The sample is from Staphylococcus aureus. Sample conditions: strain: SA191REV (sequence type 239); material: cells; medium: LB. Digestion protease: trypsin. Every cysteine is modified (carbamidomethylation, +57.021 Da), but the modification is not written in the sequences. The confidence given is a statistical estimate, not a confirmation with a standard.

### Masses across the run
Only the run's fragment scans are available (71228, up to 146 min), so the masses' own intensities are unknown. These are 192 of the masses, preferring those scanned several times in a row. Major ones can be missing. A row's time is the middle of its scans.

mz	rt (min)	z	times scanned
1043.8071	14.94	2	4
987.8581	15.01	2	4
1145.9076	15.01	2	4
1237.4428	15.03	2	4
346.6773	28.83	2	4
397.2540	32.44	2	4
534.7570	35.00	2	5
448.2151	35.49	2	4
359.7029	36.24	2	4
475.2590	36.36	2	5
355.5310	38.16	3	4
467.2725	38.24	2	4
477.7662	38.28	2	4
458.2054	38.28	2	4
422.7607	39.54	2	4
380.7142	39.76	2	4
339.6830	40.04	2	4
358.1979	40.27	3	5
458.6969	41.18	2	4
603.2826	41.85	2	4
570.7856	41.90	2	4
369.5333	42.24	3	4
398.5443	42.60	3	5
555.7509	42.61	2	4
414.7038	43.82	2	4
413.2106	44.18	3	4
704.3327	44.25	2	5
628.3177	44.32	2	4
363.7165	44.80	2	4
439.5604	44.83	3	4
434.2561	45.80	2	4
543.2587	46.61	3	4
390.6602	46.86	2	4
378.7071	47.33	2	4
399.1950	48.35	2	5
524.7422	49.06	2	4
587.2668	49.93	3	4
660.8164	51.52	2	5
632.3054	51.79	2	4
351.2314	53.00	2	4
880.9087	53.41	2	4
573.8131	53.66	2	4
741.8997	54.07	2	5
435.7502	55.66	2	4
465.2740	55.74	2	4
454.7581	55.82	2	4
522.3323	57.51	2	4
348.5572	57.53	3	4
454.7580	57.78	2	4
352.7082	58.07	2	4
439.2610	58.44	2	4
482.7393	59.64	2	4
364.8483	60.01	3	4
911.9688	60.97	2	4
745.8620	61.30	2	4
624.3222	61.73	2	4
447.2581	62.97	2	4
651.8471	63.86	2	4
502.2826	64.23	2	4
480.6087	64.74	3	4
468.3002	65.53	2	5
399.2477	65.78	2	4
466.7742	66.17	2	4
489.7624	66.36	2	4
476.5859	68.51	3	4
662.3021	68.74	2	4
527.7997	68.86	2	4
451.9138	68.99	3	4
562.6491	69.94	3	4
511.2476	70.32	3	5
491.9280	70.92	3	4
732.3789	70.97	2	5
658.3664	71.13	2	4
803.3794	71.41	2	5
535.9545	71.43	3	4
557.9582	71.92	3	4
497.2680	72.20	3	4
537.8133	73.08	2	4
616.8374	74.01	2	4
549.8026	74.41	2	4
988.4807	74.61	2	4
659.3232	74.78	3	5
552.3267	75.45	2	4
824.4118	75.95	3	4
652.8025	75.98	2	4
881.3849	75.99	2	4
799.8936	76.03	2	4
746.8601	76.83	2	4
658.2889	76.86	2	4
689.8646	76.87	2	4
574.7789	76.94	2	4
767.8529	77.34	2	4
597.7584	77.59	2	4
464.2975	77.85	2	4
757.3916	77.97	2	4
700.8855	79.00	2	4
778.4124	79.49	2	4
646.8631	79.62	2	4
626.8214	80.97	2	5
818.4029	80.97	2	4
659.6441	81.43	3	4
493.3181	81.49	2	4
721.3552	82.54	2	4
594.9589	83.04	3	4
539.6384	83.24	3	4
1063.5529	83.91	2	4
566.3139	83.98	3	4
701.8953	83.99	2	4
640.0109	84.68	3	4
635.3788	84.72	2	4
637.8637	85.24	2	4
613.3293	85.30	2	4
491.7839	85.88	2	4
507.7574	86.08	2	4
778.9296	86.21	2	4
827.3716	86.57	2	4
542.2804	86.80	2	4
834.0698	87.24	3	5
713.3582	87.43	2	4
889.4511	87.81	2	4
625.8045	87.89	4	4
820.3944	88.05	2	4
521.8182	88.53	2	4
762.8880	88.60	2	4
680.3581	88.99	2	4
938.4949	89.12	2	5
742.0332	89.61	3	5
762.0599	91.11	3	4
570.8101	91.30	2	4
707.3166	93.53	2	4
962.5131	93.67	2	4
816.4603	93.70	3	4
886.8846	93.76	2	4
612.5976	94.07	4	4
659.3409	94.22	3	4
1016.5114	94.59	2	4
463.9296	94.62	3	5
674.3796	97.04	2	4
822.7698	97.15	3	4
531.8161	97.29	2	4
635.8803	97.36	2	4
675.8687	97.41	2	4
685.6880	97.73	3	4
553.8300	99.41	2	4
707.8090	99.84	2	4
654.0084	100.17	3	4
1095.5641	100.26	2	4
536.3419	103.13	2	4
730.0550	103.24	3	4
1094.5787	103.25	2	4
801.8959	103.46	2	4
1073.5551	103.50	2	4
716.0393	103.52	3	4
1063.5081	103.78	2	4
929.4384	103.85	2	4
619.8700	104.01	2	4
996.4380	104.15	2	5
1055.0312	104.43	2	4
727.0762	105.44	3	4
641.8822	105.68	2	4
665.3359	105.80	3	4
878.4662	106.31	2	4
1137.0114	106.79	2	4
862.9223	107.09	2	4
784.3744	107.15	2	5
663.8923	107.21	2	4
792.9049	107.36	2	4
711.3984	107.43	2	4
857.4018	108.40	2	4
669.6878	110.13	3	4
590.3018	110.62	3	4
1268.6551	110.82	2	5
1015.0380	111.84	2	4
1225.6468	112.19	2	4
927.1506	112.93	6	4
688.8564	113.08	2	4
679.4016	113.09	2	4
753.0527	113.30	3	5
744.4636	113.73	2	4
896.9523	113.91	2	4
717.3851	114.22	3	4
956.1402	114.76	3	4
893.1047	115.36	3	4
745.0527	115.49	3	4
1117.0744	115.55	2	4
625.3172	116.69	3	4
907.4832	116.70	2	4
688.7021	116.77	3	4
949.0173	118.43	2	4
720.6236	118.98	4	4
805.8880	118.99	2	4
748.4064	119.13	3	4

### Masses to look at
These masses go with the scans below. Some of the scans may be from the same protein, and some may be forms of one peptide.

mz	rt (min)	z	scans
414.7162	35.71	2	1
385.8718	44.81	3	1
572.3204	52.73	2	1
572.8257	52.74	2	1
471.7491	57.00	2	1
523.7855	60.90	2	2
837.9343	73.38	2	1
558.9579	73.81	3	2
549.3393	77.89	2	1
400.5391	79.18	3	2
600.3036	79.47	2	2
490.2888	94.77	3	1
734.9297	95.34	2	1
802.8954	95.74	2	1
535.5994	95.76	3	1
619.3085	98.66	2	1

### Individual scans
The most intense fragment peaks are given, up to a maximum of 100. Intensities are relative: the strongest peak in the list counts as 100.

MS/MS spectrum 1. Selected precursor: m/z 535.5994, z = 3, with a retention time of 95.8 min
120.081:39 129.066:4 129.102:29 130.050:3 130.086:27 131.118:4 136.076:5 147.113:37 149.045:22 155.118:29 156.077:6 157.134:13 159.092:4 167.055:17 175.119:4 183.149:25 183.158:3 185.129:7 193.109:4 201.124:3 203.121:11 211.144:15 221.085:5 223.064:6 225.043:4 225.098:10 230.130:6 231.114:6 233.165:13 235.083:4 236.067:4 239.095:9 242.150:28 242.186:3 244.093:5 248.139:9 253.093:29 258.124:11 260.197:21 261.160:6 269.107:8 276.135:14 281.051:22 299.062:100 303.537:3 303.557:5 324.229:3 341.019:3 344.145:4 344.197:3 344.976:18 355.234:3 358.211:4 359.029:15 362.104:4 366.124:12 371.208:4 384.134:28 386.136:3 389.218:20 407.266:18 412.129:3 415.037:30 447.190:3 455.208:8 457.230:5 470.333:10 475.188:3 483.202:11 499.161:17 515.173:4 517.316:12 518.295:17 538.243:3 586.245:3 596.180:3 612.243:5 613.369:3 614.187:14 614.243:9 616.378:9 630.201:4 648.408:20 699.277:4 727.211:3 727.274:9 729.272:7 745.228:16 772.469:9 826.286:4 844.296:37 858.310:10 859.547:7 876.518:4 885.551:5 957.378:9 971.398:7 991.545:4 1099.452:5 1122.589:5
Proposed peptides:
  VMDHMDDIIQFIK [99%]
Source protein: Cysteine--tRNA ligase (cysS, Q932G0)
Labelled peaks: 120.081 = immonium F | 129.102 = y1-18 | 130.086 = y1-17 | 147.113 = y1 | 203.121 = a2 | 231.114 = b2 | 242.186 = y2-18 | 260.197 = y2 | 344.145 = int DDI | 355.234 = int IIQ | 362.104 = int MDD | 384.134 = int MDH | 389.218 = int IQF | 407.266 = y3 | 455.208 = a4 | 457.230 = int DDII | 475.188 = int MDDI | 483.202 = b4 | 499.161 = int DHMD | 515.173 = int MDHM | 517.316 = y4-18 | 518.295 = y4-17 | 586.245 = a5 | 614.243 = b5 | 648.408 = y5 | 729.272 = b6 | 826.286 = b7-18 | 844.296 = b7 | 876.518 = y7 | 957.378 = b8 | 991.545 = y8 | 1122.589 = y9

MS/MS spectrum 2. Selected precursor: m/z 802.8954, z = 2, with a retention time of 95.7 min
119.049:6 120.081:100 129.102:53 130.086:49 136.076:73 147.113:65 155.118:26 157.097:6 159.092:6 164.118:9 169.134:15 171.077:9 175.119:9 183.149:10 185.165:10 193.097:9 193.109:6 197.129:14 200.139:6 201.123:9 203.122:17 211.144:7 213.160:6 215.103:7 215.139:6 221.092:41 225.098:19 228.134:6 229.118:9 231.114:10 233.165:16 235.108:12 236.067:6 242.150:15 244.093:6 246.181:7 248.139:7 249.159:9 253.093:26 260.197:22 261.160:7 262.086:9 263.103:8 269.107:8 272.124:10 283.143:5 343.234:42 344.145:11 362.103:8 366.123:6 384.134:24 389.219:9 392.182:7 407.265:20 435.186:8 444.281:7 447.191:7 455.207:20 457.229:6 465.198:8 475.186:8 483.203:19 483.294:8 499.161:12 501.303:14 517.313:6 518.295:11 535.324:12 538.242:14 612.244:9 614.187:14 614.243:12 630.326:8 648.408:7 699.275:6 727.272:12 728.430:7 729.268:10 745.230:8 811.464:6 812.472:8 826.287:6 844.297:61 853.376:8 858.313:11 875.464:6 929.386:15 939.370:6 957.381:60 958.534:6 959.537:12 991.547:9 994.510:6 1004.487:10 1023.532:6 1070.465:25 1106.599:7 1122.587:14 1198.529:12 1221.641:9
The same neutral mass as scan 1, at another charge and at about the same time. Recurring here: that scan's b7, b8, y1, y2, y3, y5, y8 and y9.
Proposed peptides:
  VMDHMDDIIQFIK [99%]
Source protein: Cysteine--tRNA ligase (cysS, Q932G0)
Labelled peaks: 120.081 = immonium F | 129.102 = y1-18 | 130.086 = y1-17 | 147.113 = y1 | 203.122 = a2 | 231.114 = b2 | 260.197 = y2 | 344.145 = int DDI | 362.103 = int MDD | 384.134 = int MDH | 389.219 = int IQF | 407.265 = y3 | 455.207 = a4 | 457.229 = int DDII | 475.186 = int MDDI | 483.203 = b4 | 499.161 = int DHMD | 517.313 = y4-18 | 518.295 = y4-17 | 535.324 = y4 | 614.243 = b5 | 630.326 = y10(2+) | 648.408 = y5 | 729.268 = b6 | 826.287 = b7-18 | 844.297 = b7 | 929.386 = a8 | 939.370 = b8-18 | 957.381 = b8 | 991.547 = y8 | 1070.465 = b9 | 1122.587 = y9 | 1198.529 = b10

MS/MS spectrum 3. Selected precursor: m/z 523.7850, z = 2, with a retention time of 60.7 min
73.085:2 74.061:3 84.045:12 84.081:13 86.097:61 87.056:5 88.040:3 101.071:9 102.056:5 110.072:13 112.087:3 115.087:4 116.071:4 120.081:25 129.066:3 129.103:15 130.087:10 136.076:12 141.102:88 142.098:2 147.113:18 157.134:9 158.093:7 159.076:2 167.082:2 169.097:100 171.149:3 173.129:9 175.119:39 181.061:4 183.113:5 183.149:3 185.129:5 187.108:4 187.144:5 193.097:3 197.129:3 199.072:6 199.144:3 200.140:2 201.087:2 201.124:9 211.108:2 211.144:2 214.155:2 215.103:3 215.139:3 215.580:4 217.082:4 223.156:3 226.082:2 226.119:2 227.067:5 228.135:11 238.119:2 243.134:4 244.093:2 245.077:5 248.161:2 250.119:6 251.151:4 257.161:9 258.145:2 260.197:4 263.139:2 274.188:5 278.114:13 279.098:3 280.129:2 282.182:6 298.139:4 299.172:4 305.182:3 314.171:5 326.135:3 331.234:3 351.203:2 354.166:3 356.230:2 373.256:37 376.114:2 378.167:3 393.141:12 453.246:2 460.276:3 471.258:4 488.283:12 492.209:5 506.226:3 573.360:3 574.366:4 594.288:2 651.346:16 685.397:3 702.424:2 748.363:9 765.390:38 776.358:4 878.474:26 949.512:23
Proposed peptides:
  PAINYDVVR [99%]
Source protein: Cysteine--tRNA ligase (cysS, Q932G0)
Labelled peaks: 86.097 = immonium L/I | 87.056 = immonium N | 88.040 = immonium D | 112.087 = immonium R-17 | 136.076 = immonium Y | 141.102 = a2 | 157.134 = int AI-28 | 158.093 = y1-17 | 169.097 = b2 | 171.149 = int VV-28 | 175.119 = y1 | 185.129 = int AI | 187.108 = int DV-28 | 199.144 = int VV | 200.140 = int IN-28 | 215.103 = int DV | 228.135 = int IN | 250.119 = int NY-28 | 257.161 = y2-17 | 274.188 = y2 | 278.114 = int NY | 279.098 = int YD | 282.182 = b3 | 299.172 = int AIN | 314.171 = int DVV | 356.230 = y3-17 | 373.256 = y3 | 378.167 = int YDV | 393.141 = int NYD | 471.258 = y4-17 | 488.283 = y4 | 492.209 = int NYDV | 506.226 = int INYD | 651.346 = y5 | 748.363 = y6-17 | 765.390 = y6 | 878.474 = y7 | 949.512 = y8

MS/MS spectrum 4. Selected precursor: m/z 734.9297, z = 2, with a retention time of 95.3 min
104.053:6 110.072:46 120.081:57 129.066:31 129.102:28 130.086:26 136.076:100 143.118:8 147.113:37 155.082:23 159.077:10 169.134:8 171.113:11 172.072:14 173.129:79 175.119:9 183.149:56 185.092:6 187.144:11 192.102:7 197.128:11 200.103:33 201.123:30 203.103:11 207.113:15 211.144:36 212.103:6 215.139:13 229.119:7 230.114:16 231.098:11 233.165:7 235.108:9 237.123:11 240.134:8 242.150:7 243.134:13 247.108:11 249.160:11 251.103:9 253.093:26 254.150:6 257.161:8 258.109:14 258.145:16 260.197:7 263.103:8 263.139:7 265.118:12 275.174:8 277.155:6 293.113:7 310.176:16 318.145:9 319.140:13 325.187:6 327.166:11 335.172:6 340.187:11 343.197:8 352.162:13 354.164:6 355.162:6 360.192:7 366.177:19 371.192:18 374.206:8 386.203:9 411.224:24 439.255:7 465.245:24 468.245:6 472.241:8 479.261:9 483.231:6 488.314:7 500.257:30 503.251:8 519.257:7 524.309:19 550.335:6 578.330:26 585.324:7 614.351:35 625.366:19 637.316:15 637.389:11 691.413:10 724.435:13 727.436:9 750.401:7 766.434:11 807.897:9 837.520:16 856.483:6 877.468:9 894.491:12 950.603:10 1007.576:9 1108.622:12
Proposed peptides:
  SLGNFILVHDIIK [99%]
Source protein: Cysteine--tRNA ligase (cysS, Q932G0)
Labelled peaks: 110.072 = immonium H | 120.081 = immonium F | 129.102 = y1-18 | 130.086 = y1-17 | 147.113 = y1 | 173.129 = a2 | 201.123 = b2 | 240.134 = b3-18 | 258.145 = b3 | 260.197 = y2 | 319.140 = int GNF | 352.162 = int VHD | 355.162 = b4-17 | 366.177 = int HDI | 465.245 = int LVHD | 479.261 = int HDII | 519.257 = b5 | 625.366 = y5 | 691.413 = y12(2+) | 724.435 = y6 | 837.520 = y7 | 950.603 = y8

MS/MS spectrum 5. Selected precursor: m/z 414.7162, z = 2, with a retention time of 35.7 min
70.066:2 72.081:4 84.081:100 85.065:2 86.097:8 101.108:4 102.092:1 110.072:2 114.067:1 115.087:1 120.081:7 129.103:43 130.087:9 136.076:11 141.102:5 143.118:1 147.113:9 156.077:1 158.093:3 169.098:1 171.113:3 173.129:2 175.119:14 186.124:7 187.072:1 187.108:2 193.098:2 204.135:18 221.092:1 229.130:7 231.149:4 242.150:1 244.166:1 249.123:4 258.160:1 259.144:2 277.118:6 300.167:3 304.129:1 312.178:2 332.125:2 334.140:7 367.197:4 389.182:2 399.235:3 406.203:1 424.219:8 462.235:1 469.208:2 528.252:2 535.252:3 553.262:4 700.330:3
Proposed peptides:
  KFEGYGK [99%]
Source protein: Cysteine--tRNA ligase (cysS, Q932G0)
Labelled peaks: 84.081 = immonium K-17 | 101.108 = a1 | 120.081 = immonium F | 129.103 = y1-18 | 130.087 = y1-17 | 136.076 = immonium Y | 147.113 = y1 | 186.124 = y2-18 | 187.108 = y2-17 | 204.135 = y2 | 258.160 = b2-18 | 259.144 = b2-17 | 334.140 = int FEG | 367.197 = y3 | 406.203 = precursor-17(2+) | 424.219 = y4 | 462.235 = b4 | 535.252 = y5-18 | 553.262 = y5 | 700.330 = y6

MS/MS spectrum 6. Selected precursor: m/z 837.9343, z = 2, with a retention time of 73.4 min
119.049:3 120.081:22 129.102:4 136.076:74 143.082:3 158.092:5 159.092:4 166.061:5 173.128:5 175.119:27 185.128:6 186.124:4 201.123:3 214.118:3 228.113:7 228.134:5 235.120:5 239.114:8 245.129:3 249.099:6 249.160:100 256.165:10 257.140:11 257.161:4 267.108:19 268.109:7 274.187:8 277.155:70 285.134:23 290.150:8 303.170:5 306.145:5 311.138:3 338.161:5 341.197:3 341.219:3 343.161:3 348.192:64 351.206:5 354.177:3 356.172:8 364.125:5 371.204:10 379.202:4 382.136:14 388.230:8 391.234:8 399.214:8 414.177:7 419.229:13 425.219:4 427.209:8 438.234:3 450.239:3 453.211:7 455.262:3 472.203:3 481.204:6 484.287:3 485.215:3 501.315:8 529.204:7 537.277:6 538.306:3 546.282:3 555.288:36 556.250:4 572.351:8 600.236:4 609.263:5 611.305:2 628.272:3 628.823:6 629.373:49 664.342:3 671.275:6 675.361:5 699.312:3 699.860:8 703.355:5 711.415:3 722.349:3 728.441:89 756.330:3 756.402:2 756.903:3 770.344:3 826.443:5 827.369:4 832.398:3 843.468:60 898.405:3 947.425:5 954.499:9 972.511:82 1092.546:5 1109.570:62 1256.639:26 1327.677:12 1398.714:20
Proposed peptides:
  YIAAFHEDVGALNVR [99%]
Source protein: Cysteine--tRNA ligase (cysS, Q932G0)
Labelled peaks: 120.081 = immonium F | 136.076 = immonium Y | 143.082 = int AA | 158.092 = y1-17 | 175.119 = y1 | 185.128 = int IA | 186.124 = int NV-28 | 214.118 = int NV | 228.134 = int LN | 239.114 = int HE-28 | 249.099 = int HE-18 | 249.160 = a2 | 256.165 = int IAA | 257.140 = int FH-28 | 257.161 = y2-17 | 267.108 = int HE | 274.187 = y2 | 277.155 = b2 | 285.134 = int FH | 290.150 = int AAF | 341.219 = int VGAL | 343.161 = int DVGA | 348.192 = b3 | 356.172 = int AFH | 364.125 = int HED-18 | 371.204 = y3-17 | 382.136 = int HED | 388.230 = y3 | 391.234 = a4 | 414.177 = int FHE | 419.229 = b4 | 427.209 = int AAFH | 481.204 = int HEDV | 484.287 = y4-17 | 485.215 = int AFHE | 501.315 = y4 | 529.204 = int FHED | 546.282 = y10-18(2+) | 555.288 = y10(2+) | 572.351 = y5 | 628.823 = y11(2+) | 629.373 = y6 | 664.342 = y12(2+) | 675.361 = a6 | 699.860 = y13(2+) | 703.355 = b6 | 711.415 = y7-17 | 728.441 = y7 | 756.402 = y14(2+) | 756.903 = y14(2+)+i | 826.443 = y8-17 | 832.398 = b7 | 843.468 = y8 | 947.425 = b8 | 954.499 = y9-18 | 972.511 = y9 | 1092.546 = y10-17 | 1109.570 = y10 | 1256.639 = y11 | 1327.677 = y12 | 1398.714 = y13

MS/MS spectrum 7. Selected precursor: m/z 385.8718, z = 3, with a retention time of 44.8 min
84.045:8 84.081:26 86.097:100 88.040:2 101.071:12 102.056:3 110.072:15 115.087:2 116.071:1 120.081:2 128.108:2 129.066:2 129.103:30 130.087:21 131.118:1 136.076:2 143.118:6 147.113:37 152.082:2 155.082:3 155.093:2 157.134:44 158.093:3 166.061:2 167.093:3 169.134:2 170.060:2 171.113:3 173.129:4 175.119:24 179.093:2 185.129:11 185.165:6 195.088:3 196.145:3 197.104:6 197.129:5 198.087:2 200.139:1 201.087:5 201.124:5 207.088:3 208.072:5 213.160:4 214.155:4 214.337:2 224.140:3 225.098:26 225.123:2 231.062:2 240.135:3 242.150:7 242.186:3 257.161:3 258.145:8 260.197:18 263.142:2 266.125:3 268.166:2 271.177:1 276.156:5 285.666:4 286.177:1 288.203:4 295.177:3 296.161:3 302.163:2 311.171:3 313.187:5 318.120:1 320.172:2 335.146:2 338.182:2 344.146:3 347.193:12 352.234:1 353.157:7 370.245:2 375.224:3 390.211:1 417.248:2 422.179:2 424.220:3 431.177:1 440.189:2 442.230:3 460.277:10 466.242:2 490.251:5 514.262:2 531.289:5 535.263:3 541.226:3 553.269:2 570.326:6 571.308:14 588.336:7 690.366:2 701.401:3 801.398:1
Proposed peptides:
  LSHQSIDDLK [99%]
Source protein: Cysteine--tRNA ligase (cysS, Q932G0)
Labelled peaks: 84.045 = immonium Q-17 | 84.081 = immonium K-17 | 86.097 = immonium L/I | 88.040 = immonium D | 101.071 = immonium Q | 110.072 = immonium H | 129.103 = y1-18 | 130.087 = y1-17 | 147.113 = y1 | 173.129 = a2 | 201.124 = b2 | 242.186 = y2-18 | 260.197 = y2 | 320.172 = b3-18 | 335.146 = int SHQ-18 | 338.182 = b3 | 344.146 = int IDD | 353.157 = int SHQ | 375.224 = y3 | 431.177 = int SIDD | 440.189 = int SHQS | 466.242 = b4 | 490.251 = y4 | 535.263 = b5-18 | 553.269 = b5 | 690.366 = y6 | 801.398 = y7-17

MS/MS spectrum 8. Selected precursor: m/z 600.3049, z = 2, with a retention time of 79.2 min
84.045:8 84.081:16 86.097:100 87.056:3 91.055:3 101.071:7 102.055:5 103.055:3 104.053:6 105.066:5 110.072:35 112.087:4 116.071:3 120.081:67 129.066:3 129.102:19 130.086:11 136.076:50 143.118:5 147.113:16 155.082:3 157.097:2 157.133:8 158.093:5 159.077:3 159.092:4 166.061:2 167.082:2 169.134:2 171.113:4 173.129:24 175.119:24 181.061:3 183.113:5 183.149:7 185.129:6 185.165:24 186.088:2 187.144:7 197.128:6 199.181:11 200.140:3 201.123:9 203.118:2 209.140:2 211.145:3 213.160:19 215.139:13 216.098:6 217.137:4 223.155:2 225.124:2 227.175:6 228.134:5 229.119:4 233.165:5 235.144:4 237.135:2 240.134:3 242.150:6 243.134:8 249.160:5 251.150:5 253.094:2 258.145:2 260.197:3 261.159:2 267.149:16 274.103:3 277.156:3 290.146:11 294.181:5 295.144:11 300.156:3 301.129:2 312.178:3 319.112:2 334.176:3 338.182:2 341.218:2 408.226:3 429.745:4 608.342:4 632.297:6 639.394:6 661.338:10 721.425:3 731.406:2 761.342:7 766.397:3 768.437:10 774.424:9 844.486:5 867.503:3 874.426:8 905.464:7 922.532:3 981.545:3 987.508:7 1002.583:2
Proposed peptides:
  FFMISVHYR [95%]
Source protein: Cysteine--tRNA ligase (cysS, Q932G0)
Labelled peaks: 86.097 = immonium L/I | 104.053 = immonium M | 110.072 = immonium H | 112.087 = immonium R-17 | 120.081 = immonium F | 136.076 = immonium Y | 158.093 = y1-17 | 173.129 = int IS-28 | 175.119 = y1 | 183.113 = int IS-18 | 201.123 = int IS | 209.140 = int VH-28 | 237.135 = int VH | 267.149 = a2 | 295.144 = b2 | 301.129 = int HY | 338.182 = y2 | 661.338 = y5 | 774.424 = y6 | 905.464 = y7
Another precursor seems to contribute: VIIIELNDDR, 2+, precursor 600.34. Ions: 213.160 = b2 | 290.146 = y2 | 632.297 = y5 | 761.342 = y6 | 874.426 = y7 | 987.508 = y8

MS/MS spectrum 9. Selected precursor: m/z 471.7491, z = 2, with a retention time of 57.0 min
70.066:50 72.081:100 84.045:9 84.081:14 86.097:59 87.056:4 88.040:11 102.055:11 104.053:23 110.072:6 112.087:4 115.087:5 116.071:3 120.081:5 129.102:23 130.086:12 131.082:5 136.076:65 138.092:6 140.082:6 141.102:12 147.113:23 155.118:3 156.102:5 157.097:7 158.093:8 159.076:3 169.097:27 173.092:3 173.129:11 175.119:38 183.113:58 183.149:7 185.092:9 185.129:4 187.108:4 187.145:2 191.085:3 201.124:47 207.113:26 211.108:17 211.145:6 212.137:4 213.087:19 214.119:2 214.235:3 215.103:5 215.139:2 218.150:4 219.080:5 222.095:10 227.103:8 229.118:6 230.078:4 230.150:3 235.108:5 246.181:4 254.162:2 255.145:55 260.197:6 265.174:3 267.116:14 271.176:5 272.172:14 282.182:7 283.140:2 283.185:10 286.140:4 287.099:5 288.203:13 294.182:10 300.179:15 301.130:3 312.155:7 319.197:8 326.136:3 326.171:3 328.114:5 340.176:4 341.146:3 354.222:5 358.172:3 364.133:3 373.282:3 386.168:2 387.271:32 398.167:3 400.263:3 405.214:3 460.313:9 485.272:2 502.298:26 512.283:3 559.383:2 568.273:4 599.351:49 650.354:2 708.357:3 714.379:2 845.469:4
Proposed peptides:
  EVDPDVLR [99%]
Source protein: Cysteine--tRNA ligase (cysS, Q932G0)
Labelled peaks: 70.066 = immonium P | 72.081 = immonium V | 84.045 = immonium E-18 | 86.097 = immonium L/I | 88.040 = immonium D | 102.055 = a1 | 112.087 = immonium R-17 | 158.093 = y1-17 | 175.119 = y1 | 185.092 = int DP-28 | 187.108 = int VD-28 | 201.124 = a2 | 211.108 = b2-18 | 213.087 = int DP | 215.103 = int VD | 229.118 = b2 | 271.176 = y2-17 | 288.203 = y2 | 300.179 = y5(2+) | 312.155 = int VDP | 326.136 = b3-18 | 328.114 = int DPD | 387.271 = y3 | 485.272 = y4-17 | 502.298 = y4 | 599.351 = y5 | 714.379 = y6

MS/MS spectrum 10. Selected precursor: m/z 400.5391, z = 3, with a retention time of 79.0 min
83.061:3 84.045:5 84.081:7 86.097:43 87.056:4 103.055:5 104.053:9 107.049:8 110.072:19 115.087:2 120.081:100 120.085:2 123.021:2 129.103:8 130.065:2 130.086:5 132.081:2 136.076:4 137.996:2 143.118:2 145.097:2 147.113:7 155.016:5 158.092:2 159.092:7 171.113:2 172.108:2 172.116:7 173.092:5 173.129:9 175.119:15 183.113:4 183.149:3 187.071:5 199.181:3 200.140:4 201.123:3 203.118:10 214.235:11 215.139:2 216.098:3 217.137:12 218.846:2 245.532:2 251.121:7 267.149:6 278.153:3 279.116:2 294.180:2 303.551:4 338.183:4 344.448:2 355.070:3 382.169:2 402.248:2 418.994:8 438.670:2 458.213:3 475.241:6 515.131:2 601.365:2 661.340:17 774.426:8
Same neutral mass as scan 8, in a different charge state and at about the same time. Recurring here: that scan's y1, y2, y5 and y6.
Proposed peptides:
  FFMISVHYR [95%]
Source protein: Cysteine--tRNA ligase (cysS, Q932G0)
Labelled peaks: 86.097 = immonium L/I | 104.053 = immonium M | 110.072 = immonium H | 120.081 = immonium F | 136.076 = immonium Y | 158.092 = y1-17 | 173.129 = int IS-28 | 175.119 = y1 | 183.113 = int IS-18 | 201.123 = int IS | 251.121 = int FM-28 | 267.149 = a2 | 279.116 = int FM | 338.183 = y2 | 458.213 = y3-17 | 475.241 = y3 | 661.340 = y5 | 774.426 = y6

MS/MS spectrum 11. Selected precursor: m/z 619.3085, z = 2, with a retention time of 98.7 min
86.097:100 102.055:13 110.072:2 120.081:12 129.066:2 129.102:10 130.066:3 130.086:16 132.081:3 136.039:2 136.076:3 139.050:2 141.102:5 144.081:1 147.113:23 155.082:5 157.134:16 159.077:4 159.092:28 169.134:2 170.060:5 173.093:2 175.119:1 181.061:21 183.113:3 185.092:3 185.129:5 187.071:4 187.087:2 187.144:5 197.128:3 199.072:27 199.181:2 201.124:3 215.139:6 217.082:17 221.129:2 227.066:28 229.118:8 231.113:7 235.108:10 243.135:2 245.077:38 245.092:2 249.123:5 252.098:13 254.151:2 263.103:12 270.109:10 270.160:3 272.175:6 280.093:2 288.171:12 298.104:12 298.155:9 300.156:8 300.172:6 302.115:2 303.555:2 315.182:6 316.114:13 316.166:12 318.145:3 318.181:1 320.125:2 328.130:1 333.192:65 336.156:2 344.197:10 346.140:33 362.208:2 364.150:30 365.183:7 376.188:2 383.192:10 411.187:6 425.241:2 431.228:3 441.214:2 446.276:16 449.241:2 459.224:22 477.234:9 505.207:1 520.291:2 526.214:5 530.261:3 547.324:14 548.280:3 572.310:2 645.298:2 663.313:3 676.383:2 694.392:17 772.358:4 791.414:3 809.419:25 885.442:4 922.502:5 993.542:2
Proposed peptides:
  EDALDFTLWK [99%]
Source protein: Cysteine--tRNA ligase (cysS, Q932G0)
Labelled peaks: 86.097 = immonium L/I | 102.055 = a1 | 120.081 = immonium F | 129.102 = y1-18 | 130.086 = y1-17 | 147.113 = y1 | 157.134 = int AL-28 | 159.077 = int DA-28 | 159.092 = immonium W | 185.129 = int AL | 187.071 = int DA | 187.144 = int TL-28 | 197.128 = int TL-18 | 201.124 = int LD-28 | 215.139 = int TL | 217.082 = a2 | 221.129 = int FT-28 | 227.066 = b2-18 | 229.118 = int LD | 231.113 = int FT-18 | 235.108 = int DF-28 | 245.077 = b2 | 249.123 = int FT | 263.103 = int DF | 272.175 = int LW-28 | 298.104 = b3-18 | 300.156 = int DAL | 300.172 = int LW | 315.182 = y2-18 | 316.114 = b3 | 316.166 = y2-17 | 333.192 = y2 | 344.197 = int FTL-18 | 346.140 = int DFT-18 | 362.208 = int FTL | 364.150 = int DFT | 376.188 = int LDF | 411.187 = b4-18 | 446.276 = y3 | 477.234 = int LDFT | 526.214 = b5-18 | 547.324 = y4 | 676.383 = y5-18 | 694.392 = y5 | 791.414 = y6-18 | 809.419 = y6 | 922.502 = y7 | 993.542 = y8

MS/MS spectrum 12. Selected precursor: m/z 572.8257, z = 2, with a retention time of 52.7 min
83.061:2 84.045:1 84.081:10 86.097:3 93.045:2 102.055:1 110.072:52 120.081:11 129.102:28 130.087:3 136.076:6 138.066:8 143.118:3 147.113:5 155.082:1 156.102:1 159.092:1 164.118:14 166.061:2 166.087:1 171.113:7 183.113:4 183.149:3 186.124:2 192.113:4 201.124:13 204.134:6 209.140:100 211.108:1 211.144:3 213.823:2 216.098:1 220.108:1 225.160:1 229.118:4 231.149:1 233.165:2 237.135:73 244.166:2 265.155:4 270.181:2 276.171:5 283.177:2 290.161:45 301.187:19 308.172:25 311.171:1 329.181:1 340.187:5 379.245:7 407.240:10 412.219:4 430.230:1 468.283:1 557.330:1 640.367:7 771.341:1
Proposed peptides:
  EVFKPIEPGK via the M+1 peak [90%]
Source protein: Cysteine--tRNA ligase (cysS, Q932G0)
Labelled peaks: 84.045 = immonium E-18 | 84.081 = immonium K-17 | 86.097 = immonium L/I | 102.055 = a1 | 120.081 = immonium F | 129.102 = y1-18 | 130.087 = y1-17 | 147.113 = y1 | 186.124 = y2-18 | 201.124 = a2 | 204.134 = y2 | 211.108 = b2-18 | 229.118 = b2 | 283.177 = y3-18 | 301.187 = y3 | 412.219 = y4-18 | 430.230 = y4 | 640.367 = y6

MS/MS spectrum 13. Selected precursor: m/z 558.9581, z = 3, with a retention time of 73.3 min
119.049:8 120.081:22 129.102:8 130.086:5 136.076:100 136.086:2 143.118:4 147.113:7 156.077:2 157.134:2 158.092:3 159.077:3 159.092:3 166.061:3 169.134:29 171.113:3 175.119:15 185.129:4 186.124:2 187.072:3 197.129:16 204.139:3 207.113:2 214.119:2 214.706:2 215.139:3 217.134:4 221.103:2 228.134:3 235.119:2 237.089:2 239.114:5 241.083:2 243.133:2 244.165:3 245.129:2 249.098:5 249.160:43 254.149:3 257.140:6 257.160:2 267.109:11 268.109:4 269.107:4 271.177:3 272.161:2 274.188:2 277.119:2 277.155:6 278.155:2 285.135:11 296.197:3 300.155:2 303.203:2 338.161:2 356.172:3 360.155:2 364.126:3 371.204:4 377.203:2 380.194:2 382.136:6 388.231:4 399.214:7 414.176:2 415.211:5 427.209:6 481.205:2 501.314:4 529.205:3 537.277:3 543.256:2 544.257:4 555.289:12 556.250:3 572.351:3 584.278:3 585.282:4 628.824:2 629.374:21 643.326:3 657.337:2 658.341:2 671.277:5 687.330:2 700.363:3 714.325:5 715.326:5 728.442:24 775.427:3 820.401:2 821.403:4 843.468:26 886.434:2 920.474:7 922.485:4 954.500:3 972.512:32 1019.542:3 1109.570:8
Same neutral mass as scan 6, at another charge and at about the same time. Recurring here: scan 6's y5, y6, y7, y8, y9, y10, y10(2+) and y11(2+).
Proposed peptides:
  YIAAFHEDVGALNVR [99%]
Source protein: Cysteine--tRNA ligase (cysS, Q932G0)
Labelled peaks: 120.081 = immonium F | 136.076 = immonium Y | 157.134 = int IA-28 | 158.092 = y1-17 | 175.119 = y1 | 185.129 = int IA | 186.124 = int NV-28 | 214.119 = int NV | 228.134 = int LN | 239.114 = int HE-28 | 249.098 = int HE-18 | 249.160 = a2 | 257.140 = int FH-28 | 257.160 = y2-17 | 267.109 = int HE | 274.188 = y2 | 277.155 = b2 | 285.135 = int FH | 356.172 = int AFH | 364.126 = int HED-18 | 371.204 = y3-17 | 382.136 = int HED | 388.231 = y3 | 414.176 = int FHE | 427.209 = int AAFH | 481.205 = int HEDV | 501.314 = y4 | 529.205 = int FHED | 543.256 = b10-18(2+) | 555.289 = y10(2+) | 572.351 = y5 | 628.824 = y11(2+) | 629.374 = y6 | 728.442 = y7 | 843.468 = y8 | 954.500 = y9-18 | 972.512 = y9 | 1109.570 = y10

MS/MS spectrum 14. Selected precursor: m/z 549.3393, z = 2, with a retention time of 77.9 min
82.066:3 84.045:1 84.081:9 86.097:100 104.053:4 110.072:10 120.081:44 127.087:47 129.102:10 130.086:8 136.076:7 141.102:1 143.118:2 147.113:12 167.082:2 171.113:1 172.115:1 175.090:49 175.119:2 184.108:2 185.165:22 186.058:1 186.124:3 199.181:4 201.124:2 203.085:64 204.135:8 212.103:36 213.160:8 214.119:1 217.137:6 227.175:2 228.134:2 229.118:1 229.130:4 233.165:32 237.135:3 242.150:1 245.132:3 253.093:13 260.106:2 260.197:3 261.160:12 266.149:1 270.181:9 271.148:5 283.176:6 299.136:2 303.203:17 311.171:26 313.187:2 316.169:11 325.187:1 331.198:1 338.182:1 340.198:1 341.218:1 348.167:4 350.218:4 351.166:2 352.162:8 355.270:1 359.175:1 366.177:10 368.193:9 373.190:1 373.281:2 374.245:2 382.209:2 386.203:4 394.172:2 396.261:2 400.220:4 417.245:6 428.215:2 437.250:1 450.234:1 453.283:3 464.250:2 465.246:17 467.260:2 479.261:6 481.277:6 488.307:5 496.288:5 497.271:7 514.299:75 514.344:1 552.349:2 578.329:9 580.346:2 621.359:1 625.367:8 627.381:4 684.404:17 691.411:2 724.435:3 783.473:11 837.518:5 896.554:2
Relative to scan 4, this peptide measures about 371.18 Da lighter. The peaks in common include scan 4's y1, y2, y5, y6 and y7.
Proposed peptides:
  FILVHDIIK [90%]
Source protein: Cysteine--tRNA ligase (cysS, Q932G0)
Labelled peaks: 84.081 = immonium K-17 | 86.097 = immonium L/I | 110.072 = immonium H | 120.081 = immonium F | 129.102 = y1-18 | 130.086 = y1-17 | 147.113 = y1 | 233.165 = a2 | 260.197 = y2 | 261.160 = b2 | 313.187 = y5(2+) | 350.218 = int LVH | 352.162 = int VHD | 355.270 = y3-18 | 366.177 = int HDI | 373.281 = y3 | 374.245 = b3 | 465.246 = int LVHD | 479.261 = int HDII | 488.307 = y4 | 625.367 = y5 | 724.435 = y6 | 837.518 = y7

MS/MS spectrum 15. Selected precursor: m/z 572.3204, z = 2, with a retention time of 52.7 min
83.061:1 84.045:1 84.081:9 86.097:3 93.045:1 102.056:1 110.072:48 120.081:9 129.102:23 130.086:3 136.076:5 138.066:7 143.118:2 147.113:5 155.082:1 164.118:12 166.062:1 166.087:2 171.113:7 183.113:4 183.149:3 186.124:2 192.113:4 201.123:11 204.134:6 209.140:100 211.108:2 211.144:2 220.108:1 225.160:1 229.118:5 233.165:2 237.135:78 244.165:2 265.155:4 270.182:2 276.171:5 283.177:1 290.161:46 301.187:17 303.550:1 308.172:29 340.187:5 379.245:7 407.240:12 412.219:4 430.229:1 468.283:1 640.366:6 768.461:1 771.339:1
Proposed peptides:
  EVFKPIEPGK [90%]
Source protein: Cysteine--tRNA ligase (cysS, Q932G0)
Labelled peaks: 84.045 = immonium E-18 | 84.081 = immonium K-17 | 86.097 = immonium L/I | 102.056 = a1 | 120.081 = immonium F | 129.102 = y1-18 | 130.086 = y1-17 | 147.113 = y1 | 186.124 = y2-18 | 201.123 = a2 | 204.134 = y2 | 211.108 = b2-18 | 229.118 = b2 | 283.177 = y3-18 | 301.187 = y3 | 412.219 = y4-18 | 430.229 = y4 | 640.366 = y6 | 768.461 = y7

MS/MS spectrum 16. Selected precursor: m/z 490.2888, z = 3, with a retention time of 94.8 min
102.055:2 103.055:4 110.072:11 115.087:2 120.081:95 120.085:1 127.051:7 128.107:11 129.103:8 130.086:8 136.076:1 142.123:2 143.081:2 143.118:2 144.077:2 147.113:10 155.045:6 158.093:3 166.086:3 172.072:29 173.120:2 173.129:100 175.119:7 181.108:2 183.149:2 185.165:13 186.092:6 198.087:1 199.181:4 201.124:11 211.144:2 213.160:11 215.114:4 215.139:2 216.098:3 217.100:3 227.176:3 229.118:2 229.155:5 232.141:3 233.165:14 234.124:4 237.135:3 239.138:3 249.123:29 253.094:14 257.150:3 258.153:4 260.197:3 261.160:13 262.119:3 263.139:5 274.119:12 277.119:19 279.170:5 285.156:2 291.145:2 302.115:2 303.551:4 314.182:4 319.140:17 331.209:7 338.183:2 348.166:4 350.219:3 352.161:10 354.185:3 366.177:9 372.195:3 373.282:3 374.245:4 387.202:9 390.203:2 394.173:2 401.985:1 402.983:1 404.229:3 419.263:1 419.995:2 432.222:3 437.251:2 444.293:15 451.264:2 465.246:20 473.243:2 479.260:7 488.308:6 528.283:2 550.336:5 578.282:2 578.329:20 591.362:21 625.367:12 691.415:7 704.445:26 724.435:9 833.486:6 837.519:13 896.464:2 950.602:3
Same neutral mass as scan 4, in a different charge state. Recurring here: scan 4's b2, y1, y2, y5, y6, y7, y8 and y12(2+).
Proposed peptides:
  SLGNFILVHDIIK [99%]
Source protein: Cysteine--tRNA ligase (cysS, Q932G0)
Labelled peaks: 110.072 = immonium H | 120.081 = immonium F | 129.103 = y1-18 | 130.086 = y1-17 | 147.113 = y1 | 173.129 = a2 | 201.124 = b2 | 260.197 = y2 | 285.156 = int LGN | 319.140 = int GNF | 350.219 = int LVH | 352.161 = int VHD | 366.177 = int HDI | 373.282 = y3 | 374.245 = int FIL | 419.263 = y7(2+) | 432.222 = int LGNF | 465.246 = int LVHD | 479.260 = int HDII | 488.308 = y4 | 625.367 = y5 | 691.415 = y12(2+) | 724.435 = y6 | 837.519 = y7 | 950.602 = y8
Another precursor seems to contribute: FELFIVGR, 2+, precursor 490.78. Ions: 175.119 = y1 | 232.141 = y2 | 277.119 = b2 | 331.209 = y3 | 390.203 = b3 | 444.293 = y4 | 591.362 = y5 | 704.445 = y6 | 833.486 = y7

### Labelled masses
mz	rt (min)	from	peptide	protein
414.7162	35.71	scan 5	KFEGYGK	cysS
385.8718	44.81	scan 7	LSHQSIDDLK	cysS
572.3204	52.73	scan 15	EVFKPIEPGK	cysS
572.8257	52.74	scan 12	EVFKPIEPGK via the M+1 peak	cysS
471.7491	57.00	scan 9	EVDPDVLR	cysS
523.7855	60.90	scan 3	PAINYDVVR	cysS
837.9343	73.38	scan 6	YIAAFHEDVGALNVR	cysS
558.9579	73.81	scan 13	YIAAFHEDVGALNVR	cysS
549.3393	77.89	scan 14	FILVHDIIK	cysS
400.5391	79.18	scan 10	FFMISVHYR	cysS
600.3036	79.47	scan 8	FFMISVHYR	cysS
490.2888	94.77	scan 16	SLGNFILVHDIIK	cysS
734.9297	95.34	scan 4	SLGNFILVHDIIK	cysS
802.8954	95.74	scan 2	VMDHMDDIIQFIK	cysS
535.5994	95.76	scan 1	VMDHMDDIIQFIK	cysS
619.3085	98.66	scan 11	EDALDFTLWK	cysS

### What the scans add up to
- Scans 1, 2, 3, 4, 5, 6, 7, 8, 9, 10, 11, 12, 13, 14, 15 and 16: 11 peptides of Cysteine--tRNA ligase (cysS, Q932G0). These scans cover residues 13-22, 43-51, 92-106, 114-126, 147-163, 175-184 and 269-298 of its 466 residues.